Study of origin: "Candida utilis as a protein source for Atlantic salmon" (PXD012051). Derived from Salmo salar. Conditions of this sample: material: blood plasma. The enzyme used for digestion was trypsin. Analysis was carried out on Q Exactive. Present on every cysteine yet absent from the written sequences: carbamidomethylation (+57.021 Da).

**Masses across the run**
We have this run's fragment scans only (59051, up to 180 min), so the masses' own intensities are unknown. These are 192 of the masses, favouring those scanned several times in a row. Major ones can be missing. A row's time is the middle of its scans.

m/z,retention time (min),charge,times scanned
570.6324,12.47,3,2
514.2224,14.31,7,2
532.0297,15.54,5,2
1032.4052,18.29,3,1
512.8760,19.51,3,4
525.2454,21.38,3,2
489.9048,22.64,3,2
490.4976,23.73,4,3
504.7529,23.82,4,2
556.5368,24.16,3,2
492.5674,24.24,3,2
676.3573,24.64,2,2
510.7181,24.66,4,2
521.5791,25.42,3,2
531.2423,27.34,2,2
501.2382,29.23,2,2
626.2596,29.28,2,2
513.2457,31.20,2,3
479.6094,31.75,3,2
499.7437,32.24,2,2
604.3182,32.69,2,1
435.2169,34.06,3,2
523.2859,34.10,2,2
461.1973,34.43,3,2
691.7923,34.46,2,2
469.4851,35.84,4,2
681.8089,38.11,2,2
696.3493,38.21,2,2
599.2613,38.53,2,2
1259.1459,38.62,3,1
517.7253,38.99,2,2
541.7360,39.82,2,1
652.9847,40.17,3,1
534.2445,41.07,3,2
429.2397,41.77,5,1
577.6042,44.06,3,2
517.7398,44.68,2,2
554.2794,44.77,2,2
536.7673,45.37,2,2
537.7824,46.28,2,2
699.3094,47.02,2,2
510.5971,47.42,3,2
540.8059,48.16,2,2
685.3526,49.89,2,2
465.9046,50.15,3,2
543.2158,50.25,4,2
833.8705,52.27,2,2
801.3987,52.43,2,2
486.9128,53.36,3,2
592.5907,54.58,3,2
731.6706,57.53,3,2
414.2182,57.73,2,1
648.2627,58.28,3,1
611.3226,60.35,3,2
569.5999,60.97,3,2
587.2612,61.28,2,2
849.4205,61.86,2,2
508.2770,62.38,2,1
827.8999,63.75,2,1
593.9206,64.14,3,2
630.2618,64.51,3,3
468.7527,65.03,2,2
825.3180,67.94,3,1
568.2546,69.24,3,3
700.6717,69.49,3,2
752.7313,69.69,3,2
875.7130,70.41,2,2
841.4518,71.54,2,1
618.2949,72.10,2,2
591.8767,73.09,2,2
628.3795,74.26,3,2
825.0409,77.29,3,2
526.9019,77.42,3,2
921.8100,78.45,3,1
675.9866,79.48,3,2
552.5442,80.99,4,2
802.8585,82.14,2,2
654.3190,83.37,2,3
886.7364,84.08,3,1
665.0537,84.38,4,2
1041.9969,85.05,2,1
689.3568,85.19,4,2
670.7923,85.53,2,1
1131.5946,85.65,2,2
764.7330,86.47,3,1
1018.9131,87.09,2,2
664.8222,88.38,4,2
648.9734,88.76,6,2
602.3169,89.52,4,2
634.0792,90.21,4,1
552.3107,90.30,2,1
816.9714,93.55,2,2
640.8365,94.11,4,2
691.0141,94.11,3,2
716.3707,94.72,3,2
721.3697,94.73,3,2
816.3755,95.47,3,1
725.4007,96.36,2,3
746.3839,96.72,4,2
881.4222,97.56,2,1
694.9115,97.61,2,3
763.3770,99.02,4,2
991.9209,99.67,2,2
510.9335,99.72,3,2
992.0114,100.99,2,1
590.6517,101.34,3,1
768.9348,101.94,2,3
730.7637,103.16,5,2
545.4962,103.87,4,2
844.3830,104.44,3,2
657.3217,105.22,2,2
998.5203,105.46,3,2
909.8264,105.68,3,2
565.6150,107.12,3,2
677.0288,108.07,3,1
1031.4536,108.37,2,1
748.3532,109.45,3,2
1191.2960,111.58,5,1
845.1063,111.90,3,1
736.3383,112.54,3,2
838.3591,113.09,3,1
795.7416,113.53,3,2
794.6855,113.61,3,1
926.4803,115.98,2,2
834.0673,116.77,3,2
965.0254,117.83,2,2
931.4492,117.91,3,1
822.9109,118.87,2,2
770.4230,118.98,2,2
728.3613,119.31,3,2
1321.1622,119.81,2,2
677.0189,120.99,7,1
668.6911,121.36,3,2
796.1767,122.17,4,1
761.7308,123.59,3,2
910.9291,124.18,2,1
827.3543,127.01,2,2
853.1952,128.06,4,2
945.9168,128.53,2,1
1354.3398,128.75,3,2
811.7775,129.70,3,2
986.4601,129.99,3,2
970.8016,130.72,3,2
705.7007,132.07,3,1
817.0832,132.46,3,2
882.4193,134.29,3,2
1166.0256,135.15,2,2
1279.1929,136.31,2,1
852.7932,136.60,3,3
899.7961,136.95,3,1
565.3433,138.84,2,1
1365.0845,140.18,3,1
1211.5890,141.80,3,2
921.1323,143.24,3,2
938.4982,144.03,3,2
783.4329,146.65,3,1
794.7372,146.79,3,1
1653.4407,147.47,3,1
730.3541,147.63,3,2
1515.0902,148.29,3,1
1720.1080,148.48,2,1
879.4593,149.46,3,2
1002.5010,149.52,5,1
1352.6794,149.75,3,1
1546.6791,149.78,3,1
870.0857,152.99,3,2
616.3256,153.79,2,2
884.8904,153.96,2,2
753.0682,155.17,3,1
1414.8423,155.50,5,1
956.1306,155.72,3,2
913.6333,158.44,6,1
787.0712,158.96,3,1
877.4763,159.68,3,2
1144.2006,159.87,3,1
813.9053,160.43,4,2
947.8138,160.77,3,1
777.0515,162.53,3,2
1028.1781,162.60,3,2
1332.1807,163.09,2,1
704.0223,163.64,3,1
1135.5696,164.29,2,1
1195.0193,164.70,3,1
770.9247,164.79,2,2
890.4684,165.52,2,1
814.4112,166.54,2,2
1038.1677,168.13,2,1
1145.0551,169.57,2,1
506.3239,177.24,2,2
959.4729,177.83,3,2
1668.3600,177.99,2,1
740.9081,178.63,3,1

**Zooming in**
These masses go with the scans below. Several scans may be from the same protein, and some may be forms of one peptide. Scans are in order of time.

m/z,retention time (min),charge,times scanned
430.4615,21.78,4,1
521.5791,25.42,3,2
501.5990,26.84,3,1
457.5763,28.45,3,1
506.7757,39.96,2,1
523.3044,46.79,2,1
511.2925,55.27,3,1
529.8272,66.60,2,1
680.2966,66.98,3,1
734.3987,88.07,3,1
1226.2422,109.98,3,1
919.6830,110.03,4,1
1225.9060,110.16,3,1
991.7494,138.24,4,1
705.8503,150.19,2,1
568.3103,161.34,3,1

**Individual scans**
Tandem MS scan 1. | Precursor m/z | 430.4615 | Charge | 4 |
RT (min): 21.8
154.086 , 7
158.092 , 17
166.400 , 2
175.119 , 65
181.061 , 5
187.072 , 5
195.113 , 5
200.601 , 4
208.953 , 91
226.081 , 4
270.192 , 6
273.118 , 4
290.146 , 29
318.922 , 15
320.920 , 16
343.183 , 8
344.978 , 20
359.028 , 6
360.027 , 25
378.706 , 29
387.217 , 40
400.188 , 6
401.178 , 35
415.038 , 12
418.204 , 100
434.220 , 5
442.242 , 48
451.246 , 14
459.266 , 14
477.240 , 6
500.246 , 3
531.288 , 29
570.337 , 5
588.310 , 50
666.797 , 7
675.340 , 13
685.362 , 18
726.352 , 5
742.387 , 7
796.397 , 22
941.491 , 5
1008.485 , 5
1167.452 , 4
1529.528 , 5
Proposed peptide: RLGDKDAQCSGLQDR
Certainty: firm
Next best: none found
From: Leucine-rich repeat-containing protein DDB_G0290503 isoform X1 (LOC106569441, A0ABM3CUI0)
Marked peaks: 158.09 y1-NH3, 175.12 y1, 187.07 internal DA, 200.60 y3-H2O²⁺, 270.19 b2, 273.12 y2-NH3, 290.15 y2, 343.18 b6²⁺, 378.71 b7²⁺, 400.19 y3-H2O, 401.18 y3-NH3, 418.20 y3, 434.22 b8-NH3²⁺, 442.24 b4, 531.29 y4, 570.34 b5, 588.31 y5, 675.34 y6, 685.36 b6

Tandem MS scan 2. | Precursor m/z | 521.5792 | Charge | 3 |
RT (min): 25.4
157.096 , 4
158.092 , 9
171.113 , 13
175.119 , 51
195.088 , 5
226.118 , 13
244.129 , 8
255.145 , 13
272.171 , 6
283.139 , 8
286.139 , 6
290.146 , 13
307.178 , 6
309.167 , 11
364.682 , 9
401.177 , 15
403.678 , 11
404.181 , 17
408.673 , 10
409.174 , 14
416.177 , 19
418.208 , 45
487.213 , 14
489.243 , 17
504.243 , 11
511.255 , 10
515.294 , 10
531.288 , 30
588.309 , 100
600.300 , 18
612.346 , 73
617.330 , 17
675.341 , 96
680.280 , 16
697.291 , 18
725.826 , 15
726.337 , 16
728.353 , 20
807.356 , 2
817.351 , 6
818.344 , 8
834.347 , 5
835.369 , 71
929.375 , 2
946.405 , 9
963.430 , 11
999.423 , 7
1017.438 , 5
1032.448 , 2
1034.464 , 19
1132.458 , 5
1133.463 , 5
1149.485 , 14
Compared with scan 1, the neutral mass is about 156.10 Da lighter. Shared peaks include scan 1's y1, y2, y3, y4, y5 and y6. Shifted by that mass: that scan's b4 to 286.14 (b3 here).
Proposed peptide: LGDKDAQCSGLQDR
Certainty: firm
Next best: none found
From: Leucine-rich repeat-containing protein DDB_G0290503 isoform X1 (LOC106569441, A0ABM3CUI0)
Marked peaks: 158.09 y1-NH3, 171.11 b2, 175.12 y1, 244.13 internal DK, 286.14 b3, 290.15 y2, 364.68 b7²⁺, 401.18 y3-NH3, 416.18 internal GDKD, 418.21 y3, 511.26 b5-H2O, 531.29 y4, 588.31 y5, 600.30 b6, 675.34 y6, 728.35 b7, 817.35 y7-H2O, 818.34 y7-NH3, 835.37 y7, 946.41 y8-NH3, 963.43 y8, 1017.44 y9-NH3, 1032.45 b10, 1034.46 y9, 1132.46 y10-NH3, 1133.46 y10-NH3 isotope, 1149.49 y10
Probably mixed in: HGGEQTSHIPSGVPR (3+), giving 195.09 b2, 272.17 y2, 515.29 y5, 612.35 y6, 697.29 b7, 834.35 b8

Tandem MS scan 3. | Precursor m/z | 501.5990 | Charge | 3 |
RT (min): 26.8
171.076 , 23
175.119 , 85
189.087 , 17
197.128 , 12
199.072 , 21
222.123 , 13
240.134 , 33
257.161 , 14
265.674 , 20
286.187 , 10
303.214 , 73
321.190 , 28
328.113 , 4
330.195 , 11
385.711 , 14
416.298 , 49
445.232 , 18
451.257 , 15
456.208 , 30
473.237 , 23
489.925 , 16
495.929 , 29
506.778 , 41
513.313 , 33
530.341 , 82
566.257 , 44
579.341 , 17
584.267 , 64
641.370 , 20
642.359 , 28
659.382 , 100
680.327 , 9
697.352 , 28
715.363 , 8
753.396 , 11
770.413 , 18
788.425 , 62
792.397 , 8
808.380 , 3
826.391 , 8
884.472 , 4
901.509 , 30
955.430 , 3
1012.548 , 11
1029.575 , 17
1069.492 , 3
Proposed peptide: ESEKQLEENIKR
Certainty: firm
Next best: none found
From: Leucine-rich repeat-containing protein DDB_G0290503 isoform X1 (LOC106569441, A0ABM3CUI0)
Marked peaks: 175.12 y1, 189.09 a2, 199.07 b2-H2O, 257.16 y4-NH3²⁺, 265.67 y4²⁺, 286.19 y2-NH3, 303.21 y2, 321.19 y5-H2O²⁺, 328.11 b3-H2O, 330.20 y5²⁺, 385.71 y6-H2O²⁺, 416.30 y3, 451.26 y7²⁺, 456.21 b4-H2O, 473.24 internal SEKQ, 506.78 y8-NH3²⁺, 513.31 y4-NH3, 530.34 y4, 579.34 y9²⁺, 584.27 b5-H2O, 641.37 y5-H2O, 642.36 y5-NH3, 659.38 y5, 697.35 b6-H2O, 715.36 b6, 770.41 y6-H2O, 788.43 y6, 826.39 b7-H2O, 901.51 y7, 955.43 b8-H2O, 1012.55 y8-NH3, 1029.58 y8

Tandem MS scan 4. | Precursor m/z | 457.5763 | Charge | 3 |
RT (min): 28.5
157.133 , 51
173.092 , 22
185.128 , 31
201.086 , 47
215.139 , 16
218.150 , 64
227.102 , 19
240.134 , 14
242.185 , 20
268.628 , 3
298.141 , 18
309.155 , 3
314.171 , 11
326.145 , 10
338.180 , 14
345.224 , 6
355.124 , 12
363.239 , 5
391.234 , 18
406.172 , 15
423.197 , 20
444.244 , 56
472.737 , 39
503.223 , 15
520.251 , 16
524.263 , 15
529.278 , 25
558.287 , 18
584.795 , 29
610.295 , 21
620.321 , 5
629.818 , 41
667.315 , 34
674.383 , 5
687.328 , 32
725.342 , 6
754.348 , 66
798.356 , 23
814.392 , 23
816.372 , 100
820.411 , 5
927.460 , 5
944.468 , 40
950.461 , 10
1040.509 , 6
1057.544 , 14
Proposed peptide: IAELKEENPEAK
Certainty: firm
Next best: none found
From: Leucine-rich repeat-containing protein DDB_G0290503 isoform X1 (LOC106569441, A0ABM3CUI0)
Marked peaks: 157.13 a2, 173.09 internal AE-CO, 185.13 b2, 201.09 internal AE, 218.15 y2, 227.10 internal PE, 242.19 internal LK, 298.14 internal PEA, 314.17 b3, 444.24 y4, 472.74 y8²⁺, 529.28 y9²⁺, 558.29 y5, 584.80 y10-H2O²⁺, 687.33 y6, 798.36 y7-H2O, 816.37 y7, 944.47 y8, 1057.54 y9

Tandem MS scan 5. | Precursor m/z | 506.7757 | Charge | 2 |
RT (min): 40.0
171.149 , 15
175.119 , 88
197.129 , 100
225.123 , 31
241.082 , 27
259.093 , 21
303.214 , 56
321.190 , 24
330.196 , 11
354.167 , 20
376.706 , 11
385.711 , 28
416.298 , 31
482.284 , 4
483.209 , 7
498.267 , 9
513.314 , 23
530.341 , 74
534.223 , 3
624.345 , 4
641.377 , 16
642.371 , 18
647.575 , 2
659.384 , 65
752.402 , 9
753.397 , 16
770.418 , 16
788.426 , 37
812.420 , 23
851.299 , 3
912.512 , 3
Against scan 3, the neutral mass is about 490.24 Da lighter. Recurring here: that scan's y1, y2, y3, y4, y5, y5²⁺ and y6. Moved by the same mass: that scan's b6 to 225.12 (b2 here).
Proposed peptide: [Gln->pyro-Glu]-QLEENIKR
Certainty: firm
Next best: none found
From: Leucine-rich repeat-containing protein DDB_G0290503 isoform X1 (LOC106569441, A0ABM3CUI0)
Marked peaks: 175.12 y1, 197.13 a2, 225.12 b2, 241.08 internal EE-H2O, 259.09 internal EE, 303.21 y2, 321.19 y5-H2O²⁺, 330.20 y5²⁺, 354.17 b3, 385.71 y6-H2O²⁺, 416.30 y3, 483.21 b4, 513.31 y4-NH3, 530.34 y4, 641.38 y5-H2O, 659.38 y5, 770.42 y6-H2O, 788.43 y6

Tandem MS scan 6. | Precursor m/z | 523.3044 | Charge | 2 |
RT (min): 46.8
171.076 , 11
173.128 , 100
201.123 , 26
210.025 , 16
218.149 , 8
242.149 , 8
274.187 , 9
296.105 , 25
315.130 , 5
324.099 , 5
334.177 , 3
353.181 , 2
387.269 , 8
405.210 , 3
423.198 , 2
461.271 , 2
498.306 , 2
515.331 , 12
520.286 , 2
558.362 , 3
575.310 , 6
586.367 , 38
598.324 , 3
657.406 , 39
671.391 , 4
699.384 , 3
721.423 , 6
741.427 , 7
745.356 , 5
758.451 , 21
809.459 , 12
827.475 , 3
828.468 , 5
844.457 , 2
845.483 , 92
Proposed peptide: SLSTAAQIVR
Certainty: firm
Next best: none found
From: Leucine-rich repeat-containing protein DDB_G0290503 isoform X1 (LOC106569441, A0ABM3CUI0)
Marked peaks: 173.13 a2, 201.12 b2, 242.15 internal QI, 274.19 y2, 387.27 y3, 498.31 y4-NH3, 515.33 y4, 586.37 y5, 657.41 y6, 741.43 y7-NH3, 758.45 y7, 827.48 y8-H2O, 845.48 y8

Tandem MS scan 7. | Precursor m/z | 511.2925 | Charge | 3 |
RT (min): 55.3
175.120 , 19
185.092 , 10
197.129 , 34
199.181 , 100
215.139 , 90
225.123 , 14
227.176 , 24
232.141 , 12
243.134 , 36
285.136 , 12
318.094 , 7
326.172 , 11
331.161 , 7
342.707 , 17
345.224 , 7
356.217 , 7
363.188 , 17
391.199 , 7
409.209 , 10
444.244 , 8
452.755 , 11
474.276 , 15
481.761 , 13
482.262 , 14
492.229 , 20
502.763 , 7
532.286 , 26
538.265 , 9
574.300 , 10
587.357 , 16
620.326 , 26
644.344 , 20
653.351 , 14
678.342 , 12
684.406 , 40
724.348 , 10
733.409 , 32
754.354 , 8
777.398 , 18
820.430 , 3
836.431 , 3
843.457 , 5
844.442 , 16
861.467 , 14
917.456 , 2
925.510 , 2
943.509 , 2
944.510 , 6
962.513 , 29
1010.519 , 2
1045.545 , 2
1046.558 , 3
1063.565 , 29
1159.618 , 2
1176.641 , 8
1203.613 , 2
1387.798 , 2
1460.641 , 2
Proposed peptide: IIELTTQLKESEK
Certainty: firm
Next best: none found
From: Leucine-rich repeat-containing protein DDB_G0290503 isoform X1 (LOC106569441, A0ABM3CUI0)
Marked peaks: 197.13 internal LT-H2O, 199.18 a2, 215.14 internal LT, 225.12 internal IE-H2O, 227.18 b2, 243.13 internal IE, 331.16 internal TTQ, 356.22 b3, 363.19 y3, 444.24 internal LTTQ, 481.76 y8²⁺, 482.26 y8²⁺ isotope, 492.23 y4, 532.29 y9²⁺, 620.33 y5, 644.34 y11-H2O²⁺, 653.35 y11²⁺, 733.41 y6, 843.46 y7-H2O, 844.44 y7-NH3, 861.47 y7, 944.51 y8-H2O, 962.51 y8, 1045.55 y9-H2O, 1063.57 y9, 1159.62 y10-NH3, 1176.64 y10

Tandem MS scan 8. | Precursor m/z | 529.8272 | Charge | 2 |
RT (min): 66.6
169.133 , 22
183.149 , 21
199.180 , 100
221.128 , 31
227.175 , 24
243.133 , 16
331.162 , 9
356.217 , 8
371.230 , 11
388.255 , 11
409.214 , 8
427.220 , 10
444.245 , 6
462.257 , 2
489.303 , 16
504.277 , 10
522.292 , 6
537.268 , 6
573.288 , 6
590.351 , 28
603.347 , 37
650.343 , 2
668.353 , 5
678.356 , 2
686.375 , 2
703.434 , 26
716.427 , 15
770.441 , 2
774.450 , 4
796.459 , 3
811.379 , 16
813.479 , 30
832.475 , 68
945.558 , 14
Against scan 7, this peptide measures about 473.22 Da lighter. Recurring here: scan 7's b2 and b3. Moved by the same mass: scan 7's y7 to 388.26 (y3 here), y8 to 489.30 (y4 here), y9 to 590.35 (y5 here), y10 to 703.43 (y6 here).
Proposed peptide: IIELTTQLK
Certainty: firm
Next best: none found
From: Leucine-rich repeat-containing protein DDB_G0290503 isoform X1 (LOC106569441, A0ABM3CUI0)
Marked peaks: 199.18 a2, 227.18 b2, 243.13 internal IE, 331.16 internal TTQ, 356.22 b3, 371.23 y3-NH3, 388.26 y3, 444.25 internal LTTQ, 489.30 y4, 590.35 y5, 703.43 y6, 832.48 y7, 945.56 y8

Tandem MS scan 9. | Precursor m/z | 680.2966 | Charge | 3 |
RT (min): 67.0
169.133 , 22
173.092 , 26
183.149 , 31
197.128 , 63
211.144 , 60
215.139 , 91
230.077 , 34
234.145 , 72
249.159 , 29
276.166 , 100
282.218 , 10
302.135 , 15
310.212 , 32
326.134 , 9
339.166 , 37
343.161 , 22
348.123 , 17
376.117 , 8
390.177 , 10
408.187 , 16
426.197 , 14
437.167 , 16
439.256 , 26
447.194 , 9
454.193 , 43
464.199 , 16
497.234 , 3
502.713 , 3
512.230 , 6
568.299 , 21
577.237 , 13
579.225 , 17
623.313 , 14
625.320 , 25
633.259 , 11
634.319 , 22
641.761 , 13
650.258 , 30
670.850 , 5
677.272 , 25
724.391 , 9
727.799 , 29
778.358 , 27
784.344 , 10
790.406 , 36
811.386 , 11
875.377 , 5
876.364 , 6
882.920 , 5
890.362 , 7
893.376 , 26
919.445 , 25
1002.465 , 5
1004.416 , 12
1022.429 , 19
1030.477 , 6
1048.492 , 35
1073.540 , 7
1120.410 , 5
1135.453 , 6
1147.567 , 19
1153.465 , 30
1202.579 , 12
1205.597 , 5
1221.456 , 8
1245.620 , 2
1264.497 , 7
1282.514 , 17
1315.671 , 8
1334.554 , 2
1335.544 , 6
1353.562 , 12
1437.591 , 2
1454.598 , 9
Proposed peptide: ELNDLTAEMEDKADDDSK
Certainty: firm
Next best: none found
From: Leucine-rich repeat-containing protein DDB_G0290503 isoform X1 (LOC106569441, A0ABM3CUI0)
Marked peaks: 173.09 internal TA, 215.14 a2, 230.08 internal ND, 234.15 y2, 302.14 internal TAE, 339.17 b3-H2O, 343.16 internal LND, 376.12 internal MED, 447.19 y8²⁺, 454.19 b4-H2O, 464.20 y4, 502.71 y9-H2O²⁺, 577.24 y10²⁺, 579.23 y5, 641.76 y11²⁺, 650.26 y6, 677.27 y12²⁺, 727.80 y13²⁺, 778.36 y7, 784.34 y14²⁺, 875.38 y8-H2O, 876.36 y8-NH3, 890.36 y16-NH3²⁺, 893.38 y8, 1004.42 y9-H2O, 1022.43 y9, 1135.45 y10-H2O, 1153.47 y10, 1264.50 y11-H2O, 1282.51 y11, 1335.54 y12-H2O, 1353.56 y12, 1454.60 y13

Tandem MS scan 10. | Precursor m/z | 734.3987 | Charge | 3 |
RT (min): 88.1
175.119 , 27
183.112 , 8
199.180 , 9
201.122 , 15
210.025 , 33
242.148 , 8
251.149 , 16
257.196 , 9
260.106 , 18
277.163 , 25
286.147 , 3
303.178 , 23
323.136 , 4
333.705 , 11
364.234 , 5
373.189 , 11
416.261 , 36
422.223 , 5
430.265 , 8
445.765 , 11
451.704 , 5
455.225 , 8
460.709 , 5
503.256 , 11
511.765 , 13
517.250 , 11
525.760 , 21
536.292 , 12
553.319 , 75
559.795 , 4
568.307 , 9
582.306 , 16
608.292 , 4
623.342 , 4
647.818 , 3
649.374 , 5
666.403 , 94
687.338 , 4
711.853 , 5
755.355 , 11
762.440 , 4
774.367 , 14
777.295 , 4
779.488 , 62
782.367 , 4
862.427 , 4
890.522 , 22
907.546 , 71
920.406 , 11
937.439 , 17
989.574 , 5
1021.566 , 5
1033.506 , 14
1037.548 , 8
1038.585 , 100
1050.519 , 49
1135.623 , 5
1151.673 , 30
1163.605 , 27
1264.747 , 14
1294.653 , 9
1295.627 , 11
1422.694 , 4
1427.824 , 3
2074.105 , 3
Proposed peptide: KKDSNNSYLIMQILHLQR
Certainty: firm
Next best: none found
From: Leucine-rich repeat-containing protein DDB_G0290503 isoform X1 (LOC106569441, A0ABM3CUI0)
Marked peaks: 175.12 y1, 242.15 internal QI, 251.15 internal LH, 257.20 b2, 260.11 internal MQ, 277.16 y4²⁺, 286.15 y2-NH3, 303.18 y2, 333.71 y5²⁺, 364.23 internal ILH, 373.19 internal IMQ, 416.26 y3, 445.77 y7-NH3²⁺, 460.71 b8-NH3²⁺, 517.25 b9-NH3²⁺, 525.76 b9²⁺, 536.29 y4-NH3, 553.32 y4, 582.31 b10²⁺, 647.82 b11²⁺, 649.37 y5-NH3, 666.40 y5, 687.34 b6, 711.85 b12²⁺, 774.37 b7, 779.49 y6, 890.52 y7-NH3, 907.55 y7, 920.41 b8-NH3, 937.44 b8, 1021.57 y8-NH3, 1033.51 b9-NH3, 1038.59 y8, 1050.52 b9, 1151.67 y9, 1163.61 b10, 1264.75 y10, 1294.65 b11, 1422.69 b12, 1427.82 y11

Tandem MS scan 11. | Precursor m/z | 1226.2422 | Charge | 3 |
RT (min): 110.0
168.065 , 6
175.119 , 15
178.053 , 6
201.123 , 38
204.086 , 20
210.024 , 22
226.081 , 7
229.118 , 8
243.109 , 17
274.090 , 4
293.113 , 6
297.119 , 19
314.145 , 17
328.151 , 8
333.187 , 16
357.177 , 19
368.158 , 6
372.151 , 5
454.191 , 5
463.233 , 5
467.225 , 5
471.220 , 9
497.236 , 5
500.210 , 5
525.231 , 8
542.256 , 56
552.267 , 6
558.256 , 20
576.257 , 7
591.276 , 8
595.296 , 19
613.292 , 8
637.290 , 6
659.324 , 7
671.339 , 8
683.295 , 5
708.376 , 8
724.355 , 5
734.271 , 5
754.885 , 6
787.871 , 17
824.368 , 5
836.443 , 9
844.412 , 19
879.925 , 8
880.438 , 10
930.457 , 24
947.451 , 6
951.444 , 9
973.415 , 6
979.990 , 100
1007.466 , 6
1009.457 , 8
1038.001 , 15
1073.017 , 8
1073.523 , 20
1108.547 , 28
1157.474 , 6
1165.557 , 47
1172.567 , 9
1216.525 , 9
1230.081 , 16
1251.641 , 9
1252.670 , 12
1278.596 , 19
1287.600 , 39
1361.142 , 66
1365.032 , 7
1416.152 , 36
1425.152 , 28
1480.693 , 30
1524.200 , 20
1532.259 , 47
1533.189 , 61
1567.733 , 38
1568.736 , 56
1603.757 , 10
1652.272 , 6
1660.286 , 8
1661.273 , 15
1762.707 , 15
Proposed peptide: DIQNAASQQFN[Deamidated]ENAADVTALQEQLEAREEESAR
Certainty: fair
Next best: DIQNAASQQFNENAADVTALQEQLEAREEESAR selected as M+1 (speculative)
Deamidation and a 13C precursor both add about 1 Da.
From: Leucine-rich repeat-containing protein DDB_G0290503 isoform X1 (LOC106569441, A0ABM3CUI0)
Marked peaks for the first candidate: 175.12 y1, 201.12 a2, 229.12 b2, 243.11 internal QN, 314.15 internal QNA, 333.19 y3, 357.18 b3, 372.15 internal NAAD, 454.19 b4-NH3, 471.22 b4, 525.23 b5-NH3, 542.26 b5, 591.28 y5, 595.30 y10²⁺, 613.29 b6, 659.32 y11²⁺, 683.30 b7-NH3, 787.87 y13²⁺, 844.41 y14²⁺, 879.93 y15²⁺, 930.46 y16²⁺, 947.45 y8, 979.99 y17²⁺, 1073.02 y19²⁺, 1073.52 y19²⁺ isotope, 1108.55 y20²⁺, 1165.56 y21²⁺, 1172.57 y10-NH3, 1230.08 y22²⁺, 1278.60 y23-H2O²⁺, 1287.60 y23²⁺, 1361.14 y24²⁺, 1416.15 y25-H2O²⁺, 1425.15 y25²⁺, 1480.69 y26-NH3²⁺, 1524.20 y27-NH3²⁺, 1603.76 y29²⁺, 1652.27 y30-NH3²⁺

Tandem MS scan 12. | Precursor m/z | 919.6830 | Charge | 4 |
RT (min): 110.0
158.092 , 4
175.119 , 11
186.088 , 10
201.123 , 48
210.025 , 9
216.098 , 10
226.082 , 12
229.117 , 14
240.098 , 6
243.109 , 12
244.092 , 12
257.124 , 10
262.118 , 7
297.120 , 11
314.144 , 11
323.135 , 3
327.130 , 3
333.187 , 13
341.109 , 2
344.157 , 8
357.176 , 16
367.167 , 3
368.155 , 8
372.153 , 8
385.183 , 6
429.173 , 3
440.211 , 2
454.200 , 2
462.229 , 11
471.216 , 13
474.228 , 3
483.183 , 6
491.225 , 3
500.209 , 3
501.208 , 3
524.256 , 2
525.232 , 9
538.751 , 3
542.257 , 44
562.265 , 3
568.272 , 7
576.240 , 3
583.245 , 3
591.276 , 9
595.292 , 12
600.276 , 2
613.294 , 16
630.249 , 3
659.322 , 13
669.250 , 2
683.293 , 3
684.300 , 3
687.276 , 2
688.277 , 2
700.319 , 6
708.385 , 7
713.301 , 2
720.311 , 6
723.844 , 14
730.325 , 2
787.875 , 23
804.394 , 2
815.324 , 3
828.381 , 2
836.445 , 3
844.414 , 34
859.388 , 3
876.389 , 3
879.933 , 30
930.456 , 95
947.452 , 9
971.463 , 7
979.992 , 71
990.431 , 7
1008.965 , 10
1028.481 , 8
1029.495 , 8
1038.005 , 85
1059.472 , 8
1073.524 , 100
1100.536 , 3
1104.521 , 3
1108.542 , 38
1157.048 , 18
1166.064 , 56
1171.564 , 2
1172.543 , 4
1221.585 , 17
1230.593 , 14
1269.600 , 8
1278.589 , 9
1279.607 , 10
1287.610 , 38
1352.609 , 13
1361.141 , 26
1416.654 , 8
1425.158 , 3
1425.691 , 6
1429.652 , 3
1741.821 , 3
Proposed peptide: DIQNAASQQFNENAADVTALQEQLEAREEESAR
Certainty: firm
Next best: none found
From: Leucine-rich repeat-containing protein DDB_G0290503 isoform X1 (LOC106569441, A0ABM3CUI0)
Marked peaks: 158.09 y1-NH3, 175.12 y1, 186.09 internal NA, 201.12 a2, 216.10 internal SQ, 226.08 internal NE-H2O, 229.12 b2, 243.11 internal QN, 244.09 internal NE, 257.12 internal QQ, 262.12 internal FN, 314.14 internal QNA, 333.19 y3, 344.16 internal SQQ, 357.18 b3, 372.15 internal NAAD, 385.18 internal QNAA, 429.17 internal NENA, 462.23 y4, 471.22 b4, 474.23 y8²⁺, 491.23 internal SQQF, 525.23 b5-NH3, 538.75 y9²⁺, 542.26 b5, 591.28 y5, 595.29 y10²⁺, 613.29 b6, 659.32 y11²⁺, 683.29 b7-NH3, 700.32 b7, 720.31 y6, 723.84 y12²⁺, 787.88 y13²⁺, 828.38 b8, 844.41 y14²⁺, 859.39 y7-NH3, 879.93 y15²⁺, 930.46 y16²⁺, 947.45 y8, 979.99 y17²⁺, 1059.47 y9-NH3, 1108.54 y20²⁺, 1157.05 y21-NH3²⁺, 1171.56 y10-H2O, 1172.54 y10-NH3, 1278.59 y23-NH3²⁺, 1429.65 y12-NH3, 1741.82 y15-NH3

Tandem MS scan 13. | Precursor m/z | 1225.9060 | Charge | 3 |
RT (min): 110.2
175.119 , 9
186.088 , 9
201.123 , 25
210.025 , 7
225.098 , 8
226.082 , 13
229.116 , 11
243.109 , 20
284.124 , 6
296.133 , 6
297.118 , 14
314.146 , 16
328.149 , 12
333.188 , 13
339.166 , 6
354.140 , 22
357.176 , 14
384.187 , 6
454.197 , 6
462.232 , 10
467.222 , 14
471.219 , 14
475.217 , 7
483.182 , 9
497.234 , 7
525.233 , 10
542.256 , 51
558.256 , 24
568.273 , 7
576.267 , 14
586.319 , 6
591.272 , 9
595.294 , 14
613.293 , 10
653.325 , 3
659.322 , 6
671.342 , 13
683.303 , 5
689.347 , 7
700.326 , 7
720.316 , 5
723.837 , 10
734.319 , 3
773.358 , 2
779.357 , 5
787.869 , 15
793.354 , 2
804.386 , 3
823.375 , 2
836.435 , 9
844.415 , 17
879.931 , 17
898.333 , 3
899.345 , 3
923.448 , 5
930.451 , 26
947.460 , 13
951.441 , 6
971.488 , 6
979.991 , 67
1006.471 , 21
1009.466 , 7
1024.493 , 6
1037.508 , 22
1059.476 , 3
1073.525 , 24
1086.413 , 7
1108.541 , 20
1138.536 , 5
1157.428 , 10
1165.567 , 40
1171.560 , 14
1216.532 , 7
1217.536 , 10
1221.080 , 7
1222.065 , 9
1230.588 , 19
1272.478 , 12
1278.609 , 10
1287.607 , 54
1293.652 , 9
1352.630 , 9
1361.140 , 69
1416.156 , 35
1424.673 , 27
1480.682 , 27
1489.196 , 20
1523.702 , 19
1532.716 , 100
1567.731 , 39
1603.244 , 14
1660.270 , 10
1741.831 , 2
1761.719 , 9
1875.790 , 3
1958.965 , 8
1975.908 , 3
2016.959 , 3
Same neutral mass as scan 12, at another charge and at about the same time. Recurring here: that scan's y11²⁺, y12²⁺, y13²⁺, y14²⁺, y15²⁺, y16²⁺, y17²⁺ and y20²⁺.
Proposed peptide: DIQNAASQQFNENAADVTALQEQLEAREEESAR
Certainty: firm
Next best: none found
From: Leucine-rich repeat-containing protein DDB_G0290503 isoform X1 (LOC106569441, A0ABM3CUI0)
Marked peaks: 175.12 y1, 186.09 internal NA, 201.12 a2, 229.12 b2, 243.11 internal QN, 314.15 internal QNA, 333.19 y3, 339.17 b3-H2O, 357.18 b3, 454.20 b4-NH3, 462.23 y4, 471.22 b4, 525.23 b5-NH3, 542.26 b5, 591.27 y5, 595.29 y10²⁺, 613.29 b6, 659.32 y11²⁺, 683.30 b7-NH3, 700.33 b7, 720.32 y6, 723.84 y12²⁺, 779.36 y13-NH3²⁺, 787.87 y13²⁺, 844.42 y14²⁺, 879.93 y15²⁺, 930.45 y16²⁺, 947.46 y8, 971.49 y17-NH3²⁺, 979.99 y17²⁺, 1037.51 y18²⁺, 1059.48 y9-NH3, 1108.54 y20²⁺, 1165.57 y21²⁺, 1171.56 y10-H2O, 1217.54 b11, 1221.08 y22-H2O²⁺, 1278.61 y23-NH3²⁺, 1416.16 y25-NH3²⁺, 1424.67 y25²⁺, 1523.70 y27-NH3²⁺, 1567.73 y28²⁺, 1603.24 y29²⁺, 1660.27 y30²⁺, 1741.83 y15-NH3, 1958.97 y17

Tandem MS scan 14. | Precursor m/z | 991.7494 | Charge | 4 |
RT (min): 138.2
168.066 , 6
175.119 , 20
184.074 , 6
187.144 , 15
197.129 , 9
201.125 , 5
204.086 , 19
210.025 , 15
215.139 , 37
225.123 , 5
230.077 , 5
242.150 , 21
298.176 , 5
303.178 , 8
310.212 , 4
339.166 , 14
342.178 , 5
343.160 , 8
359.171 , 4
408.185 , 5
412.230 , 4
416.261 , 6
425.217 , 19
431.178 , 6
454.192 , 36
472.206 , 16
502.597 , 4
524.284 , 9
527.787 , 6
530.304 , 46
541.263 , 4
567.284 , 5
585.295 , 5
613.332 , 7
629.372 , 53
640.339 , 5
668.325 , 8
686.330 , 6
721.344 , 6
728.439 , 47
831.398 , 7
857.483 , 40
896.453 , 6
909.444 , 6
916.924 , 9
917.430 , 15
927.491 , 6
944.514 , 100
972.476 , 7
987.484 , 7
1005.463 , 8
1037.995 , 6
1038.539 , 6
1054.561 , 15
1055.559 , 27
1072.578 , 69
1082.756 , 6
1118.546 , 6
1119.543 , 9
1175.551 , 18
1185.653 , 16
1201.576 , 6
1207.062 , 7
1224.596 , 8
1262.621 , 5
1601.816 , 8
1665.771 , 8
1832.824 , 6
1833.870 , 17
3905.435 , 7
Proposed peptide: ELNDLTAEM[Oxidation]EDKADDDSKLVLTITTLQSEVVNLQR selected as M+1
Certainty: good
Next best: none found
From: Leucine-rich repeat-containing protein DDB_G0290503 isoform X1 (LOC106569441, A0ABM3CUI0)
Marked peaks: 175.12 y1, 215.14 a2, 225.12 b2-H2O, 230.08 internal ND, 242.15 internal LQ, 303.18 y2, 339.17 b3-H2O, 343.16 internal LND, 416.26 y3, 454.19 b4-H2O, 472.21 b4, 527.79 y9-H2O²⁺, 530.30 y4, 567.28 b5-H2O, 585.30 b5, 629.37 y5, 668.33 b6-H2O, 686.33 b6, 728.44 y6, 857.48 y7, 927.49 y8-NH3, 944.51 y8, 1054.56 y9-H2O, 1055.56 y9-NH3, 1072.58 y9, 1185.65 y10

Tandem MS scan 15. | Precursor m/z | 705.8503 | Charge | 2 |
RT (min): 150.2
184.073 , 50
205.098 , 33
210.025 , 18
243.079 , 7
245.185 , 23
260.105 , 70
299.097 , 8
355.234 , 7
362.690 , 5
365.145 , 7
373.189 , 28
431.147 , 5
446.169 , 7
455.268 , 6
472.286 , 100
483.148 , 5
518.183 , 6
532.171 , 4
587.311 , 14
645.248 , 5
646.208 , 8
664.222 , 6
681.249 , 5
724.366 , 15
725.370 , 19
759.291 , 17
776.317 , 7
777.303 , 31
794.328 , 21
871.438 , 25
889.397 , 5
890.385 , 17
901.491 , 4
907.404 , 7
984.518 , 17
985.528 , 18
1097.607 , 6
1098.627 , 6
Proposed peptide: DSNNSYLIMQIL
Certainty: firm
Next best: none found
From: Leucine-rich repeat-containing protein DDB_G0290503 isoform X1 (LOC106569441, A0ABM3CUI0)
Marked peaks: 245.19 y2, 299.10 b3-H2O, 355.23 y3-H2O, 365.15 internal NSY, 373.19 internal IMQ, 431.15 b4, 518.18 b5, 664.22 b6-NH3, 681.25 b6, 776.32 b7-H2O, 777.30 b7-NH3, 794.33 b7, 889.40 b8-H2O, 890.39 b8-NH3, 907.40 b8

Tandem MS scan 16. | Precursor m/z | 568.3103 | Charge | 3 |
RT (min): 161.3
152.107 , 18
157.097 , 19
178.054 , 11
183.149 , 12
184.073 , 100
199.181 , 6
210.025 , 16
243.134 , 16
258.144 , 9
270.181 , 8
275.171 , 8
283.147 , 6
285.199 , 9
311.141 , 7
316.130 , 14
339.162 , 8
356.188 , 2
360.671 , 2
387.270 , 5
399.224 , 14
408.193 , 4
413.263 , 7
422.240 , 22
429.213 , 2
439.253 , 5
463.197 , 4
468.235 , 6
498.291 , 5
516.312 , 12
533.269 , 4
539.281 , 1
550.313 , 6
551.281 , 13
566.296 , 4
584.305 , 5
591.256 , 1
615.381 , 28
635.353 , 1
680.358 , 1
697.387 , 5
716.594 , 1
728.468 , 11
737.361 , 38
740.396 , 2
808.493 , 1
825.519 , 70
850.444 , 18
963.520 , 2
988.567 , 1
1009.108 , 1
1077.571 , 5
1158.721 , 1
Proposed peptide: [Carbamyl]-IIEVQNLIWEFQK
Certainty: good
Next best: none found
From: Leucine-rich repeat-containing protein DDB_G0290503 isoform X1 (LOC106569441, A0ABM3CUI0)
Marked peaks: 157.10 b1, 258.14 y2-NH3, 270.18 b2, 275.17 y2, 360.67 y5-NH3²⁺, 399.22 b3, 422.24 y3, 429.21 internal IWE, 463.20 internal WEF, 498.29 b4, 533.27 y4-H2O, 551.28 y4, 591.26 internal WEFQ, 737.36 y5, 740.40 b6, 850.44 y6, 963.52 y7, 1077.57 y8

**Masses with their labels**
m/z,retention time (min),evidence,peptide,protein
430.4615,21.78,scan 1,RLGDKDAQCSGLQDR,Leucine-rich repeat-containing protein DDB_G0290503 isoform X1 (A0ABM3CUI0)
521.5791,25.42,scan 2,LGDKDAQCSGLQDR,Leucine-rich repeat-containing protein DDB_G0290503 isoform X1 (A0ABM3CUI0)
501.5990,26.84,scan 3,ESEKQLEENIKR,Leucine-rich repeat-containing protein DDB_G0290503 isoform X1 (A0ABM3CUI0)
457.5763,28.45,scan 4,IAELKEENPEAK,Leucine-rich repeat-containing protein DDB_G0290503 isoform X1 (A0ABM3CUI0)
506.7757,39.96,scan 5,[Gln->pyro-Glu]-QLEENIKR,Leucine-rich repeat-containing protein DDB_G0290503 isoform X1 (A0ABM3CUI0)
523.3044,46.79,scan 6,SLSTAAQIVR,Leucine-rich repeat-containing protein DDB_G0290503 isoform X1 (A0ABM3CUI0)
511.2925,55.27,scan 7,IIELTTQLKESEK,Leucine-rich repeat-containing protein DDB_G0290503 isoform X1 (A0ABM3CUI0)
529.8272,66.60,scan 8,IIELTTQLK,Leucine-rich repeat-containing protein DDB_G0290503 isoform X1 (A0ABM3CUI0)
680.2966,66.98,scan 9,ELNDLTAEMEDKADDDSK,Leucine-rich repeat-containing protein DDB_G0290503 isoform X1 (A0ABM3CUI0)
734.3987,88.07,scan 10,KKDSNNSYLIMQILHLQR,Leucine-rich repeat-containing protein DDB_G0290503 isoform X1 (A0ABM3CUI0)
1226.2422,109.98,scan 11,DIQNAASQQFN[Deamidated]ENAADVTALQEQLEAREEESAR (uncertain),Leucine-rich repeat-containing protein DDB_G0290503 isoform X1 (A0ABM3CUI0)
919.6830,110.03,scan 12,DIQNAASQQFNENAADVTALQEQLEAREEESAR,Leucine-rich repeat-containing protein DDB_G0290503 isoform X1 (A0ABM3CUI0)
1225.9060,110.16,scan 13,DIQNAASQQFNENAADVTALQEQLEAREEESAR,Leucine-rich repeat-containing protein DDB_G0290503 isoform X1 (A0ABM3CUI0)
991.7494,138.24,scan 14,ELNDLTAEM[Oxidation]EDKADDDSKLVLTITTLQSEVVNLQR selected as M+1,Leucine-rich repeat-containing protein DDB_G0290503 isoform X1 (A0ABM3CUI0)
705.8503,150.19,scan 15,DSNNSYLIMQIL,Leucine-rich repeat-containing protein DDB_G0290503 isoform X1 (A0ABM3CUI0)
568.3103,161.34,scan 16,[Carbamyl]-IIEVQNLIWEFQK,Leucine-rich repeat-containing protein DDB_G0290503 isoform X1 (A0ABM3CUI0)

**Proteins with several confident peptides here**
- Scans 1, 2, 3, 4, 5, 6, 7, 8, 9, 10, 11, 12, 13, 14, 15 and 16: 14 peptides of Leucine-rich repeat-containing protein DDB_G0290503 isoform X1 (LOC106569441, A0ABM3CUI0). These scans cover residues 547-559, 576-610, 616-625, 664-696, 699-716, 720-752 and 763-777 of its 2322 residues.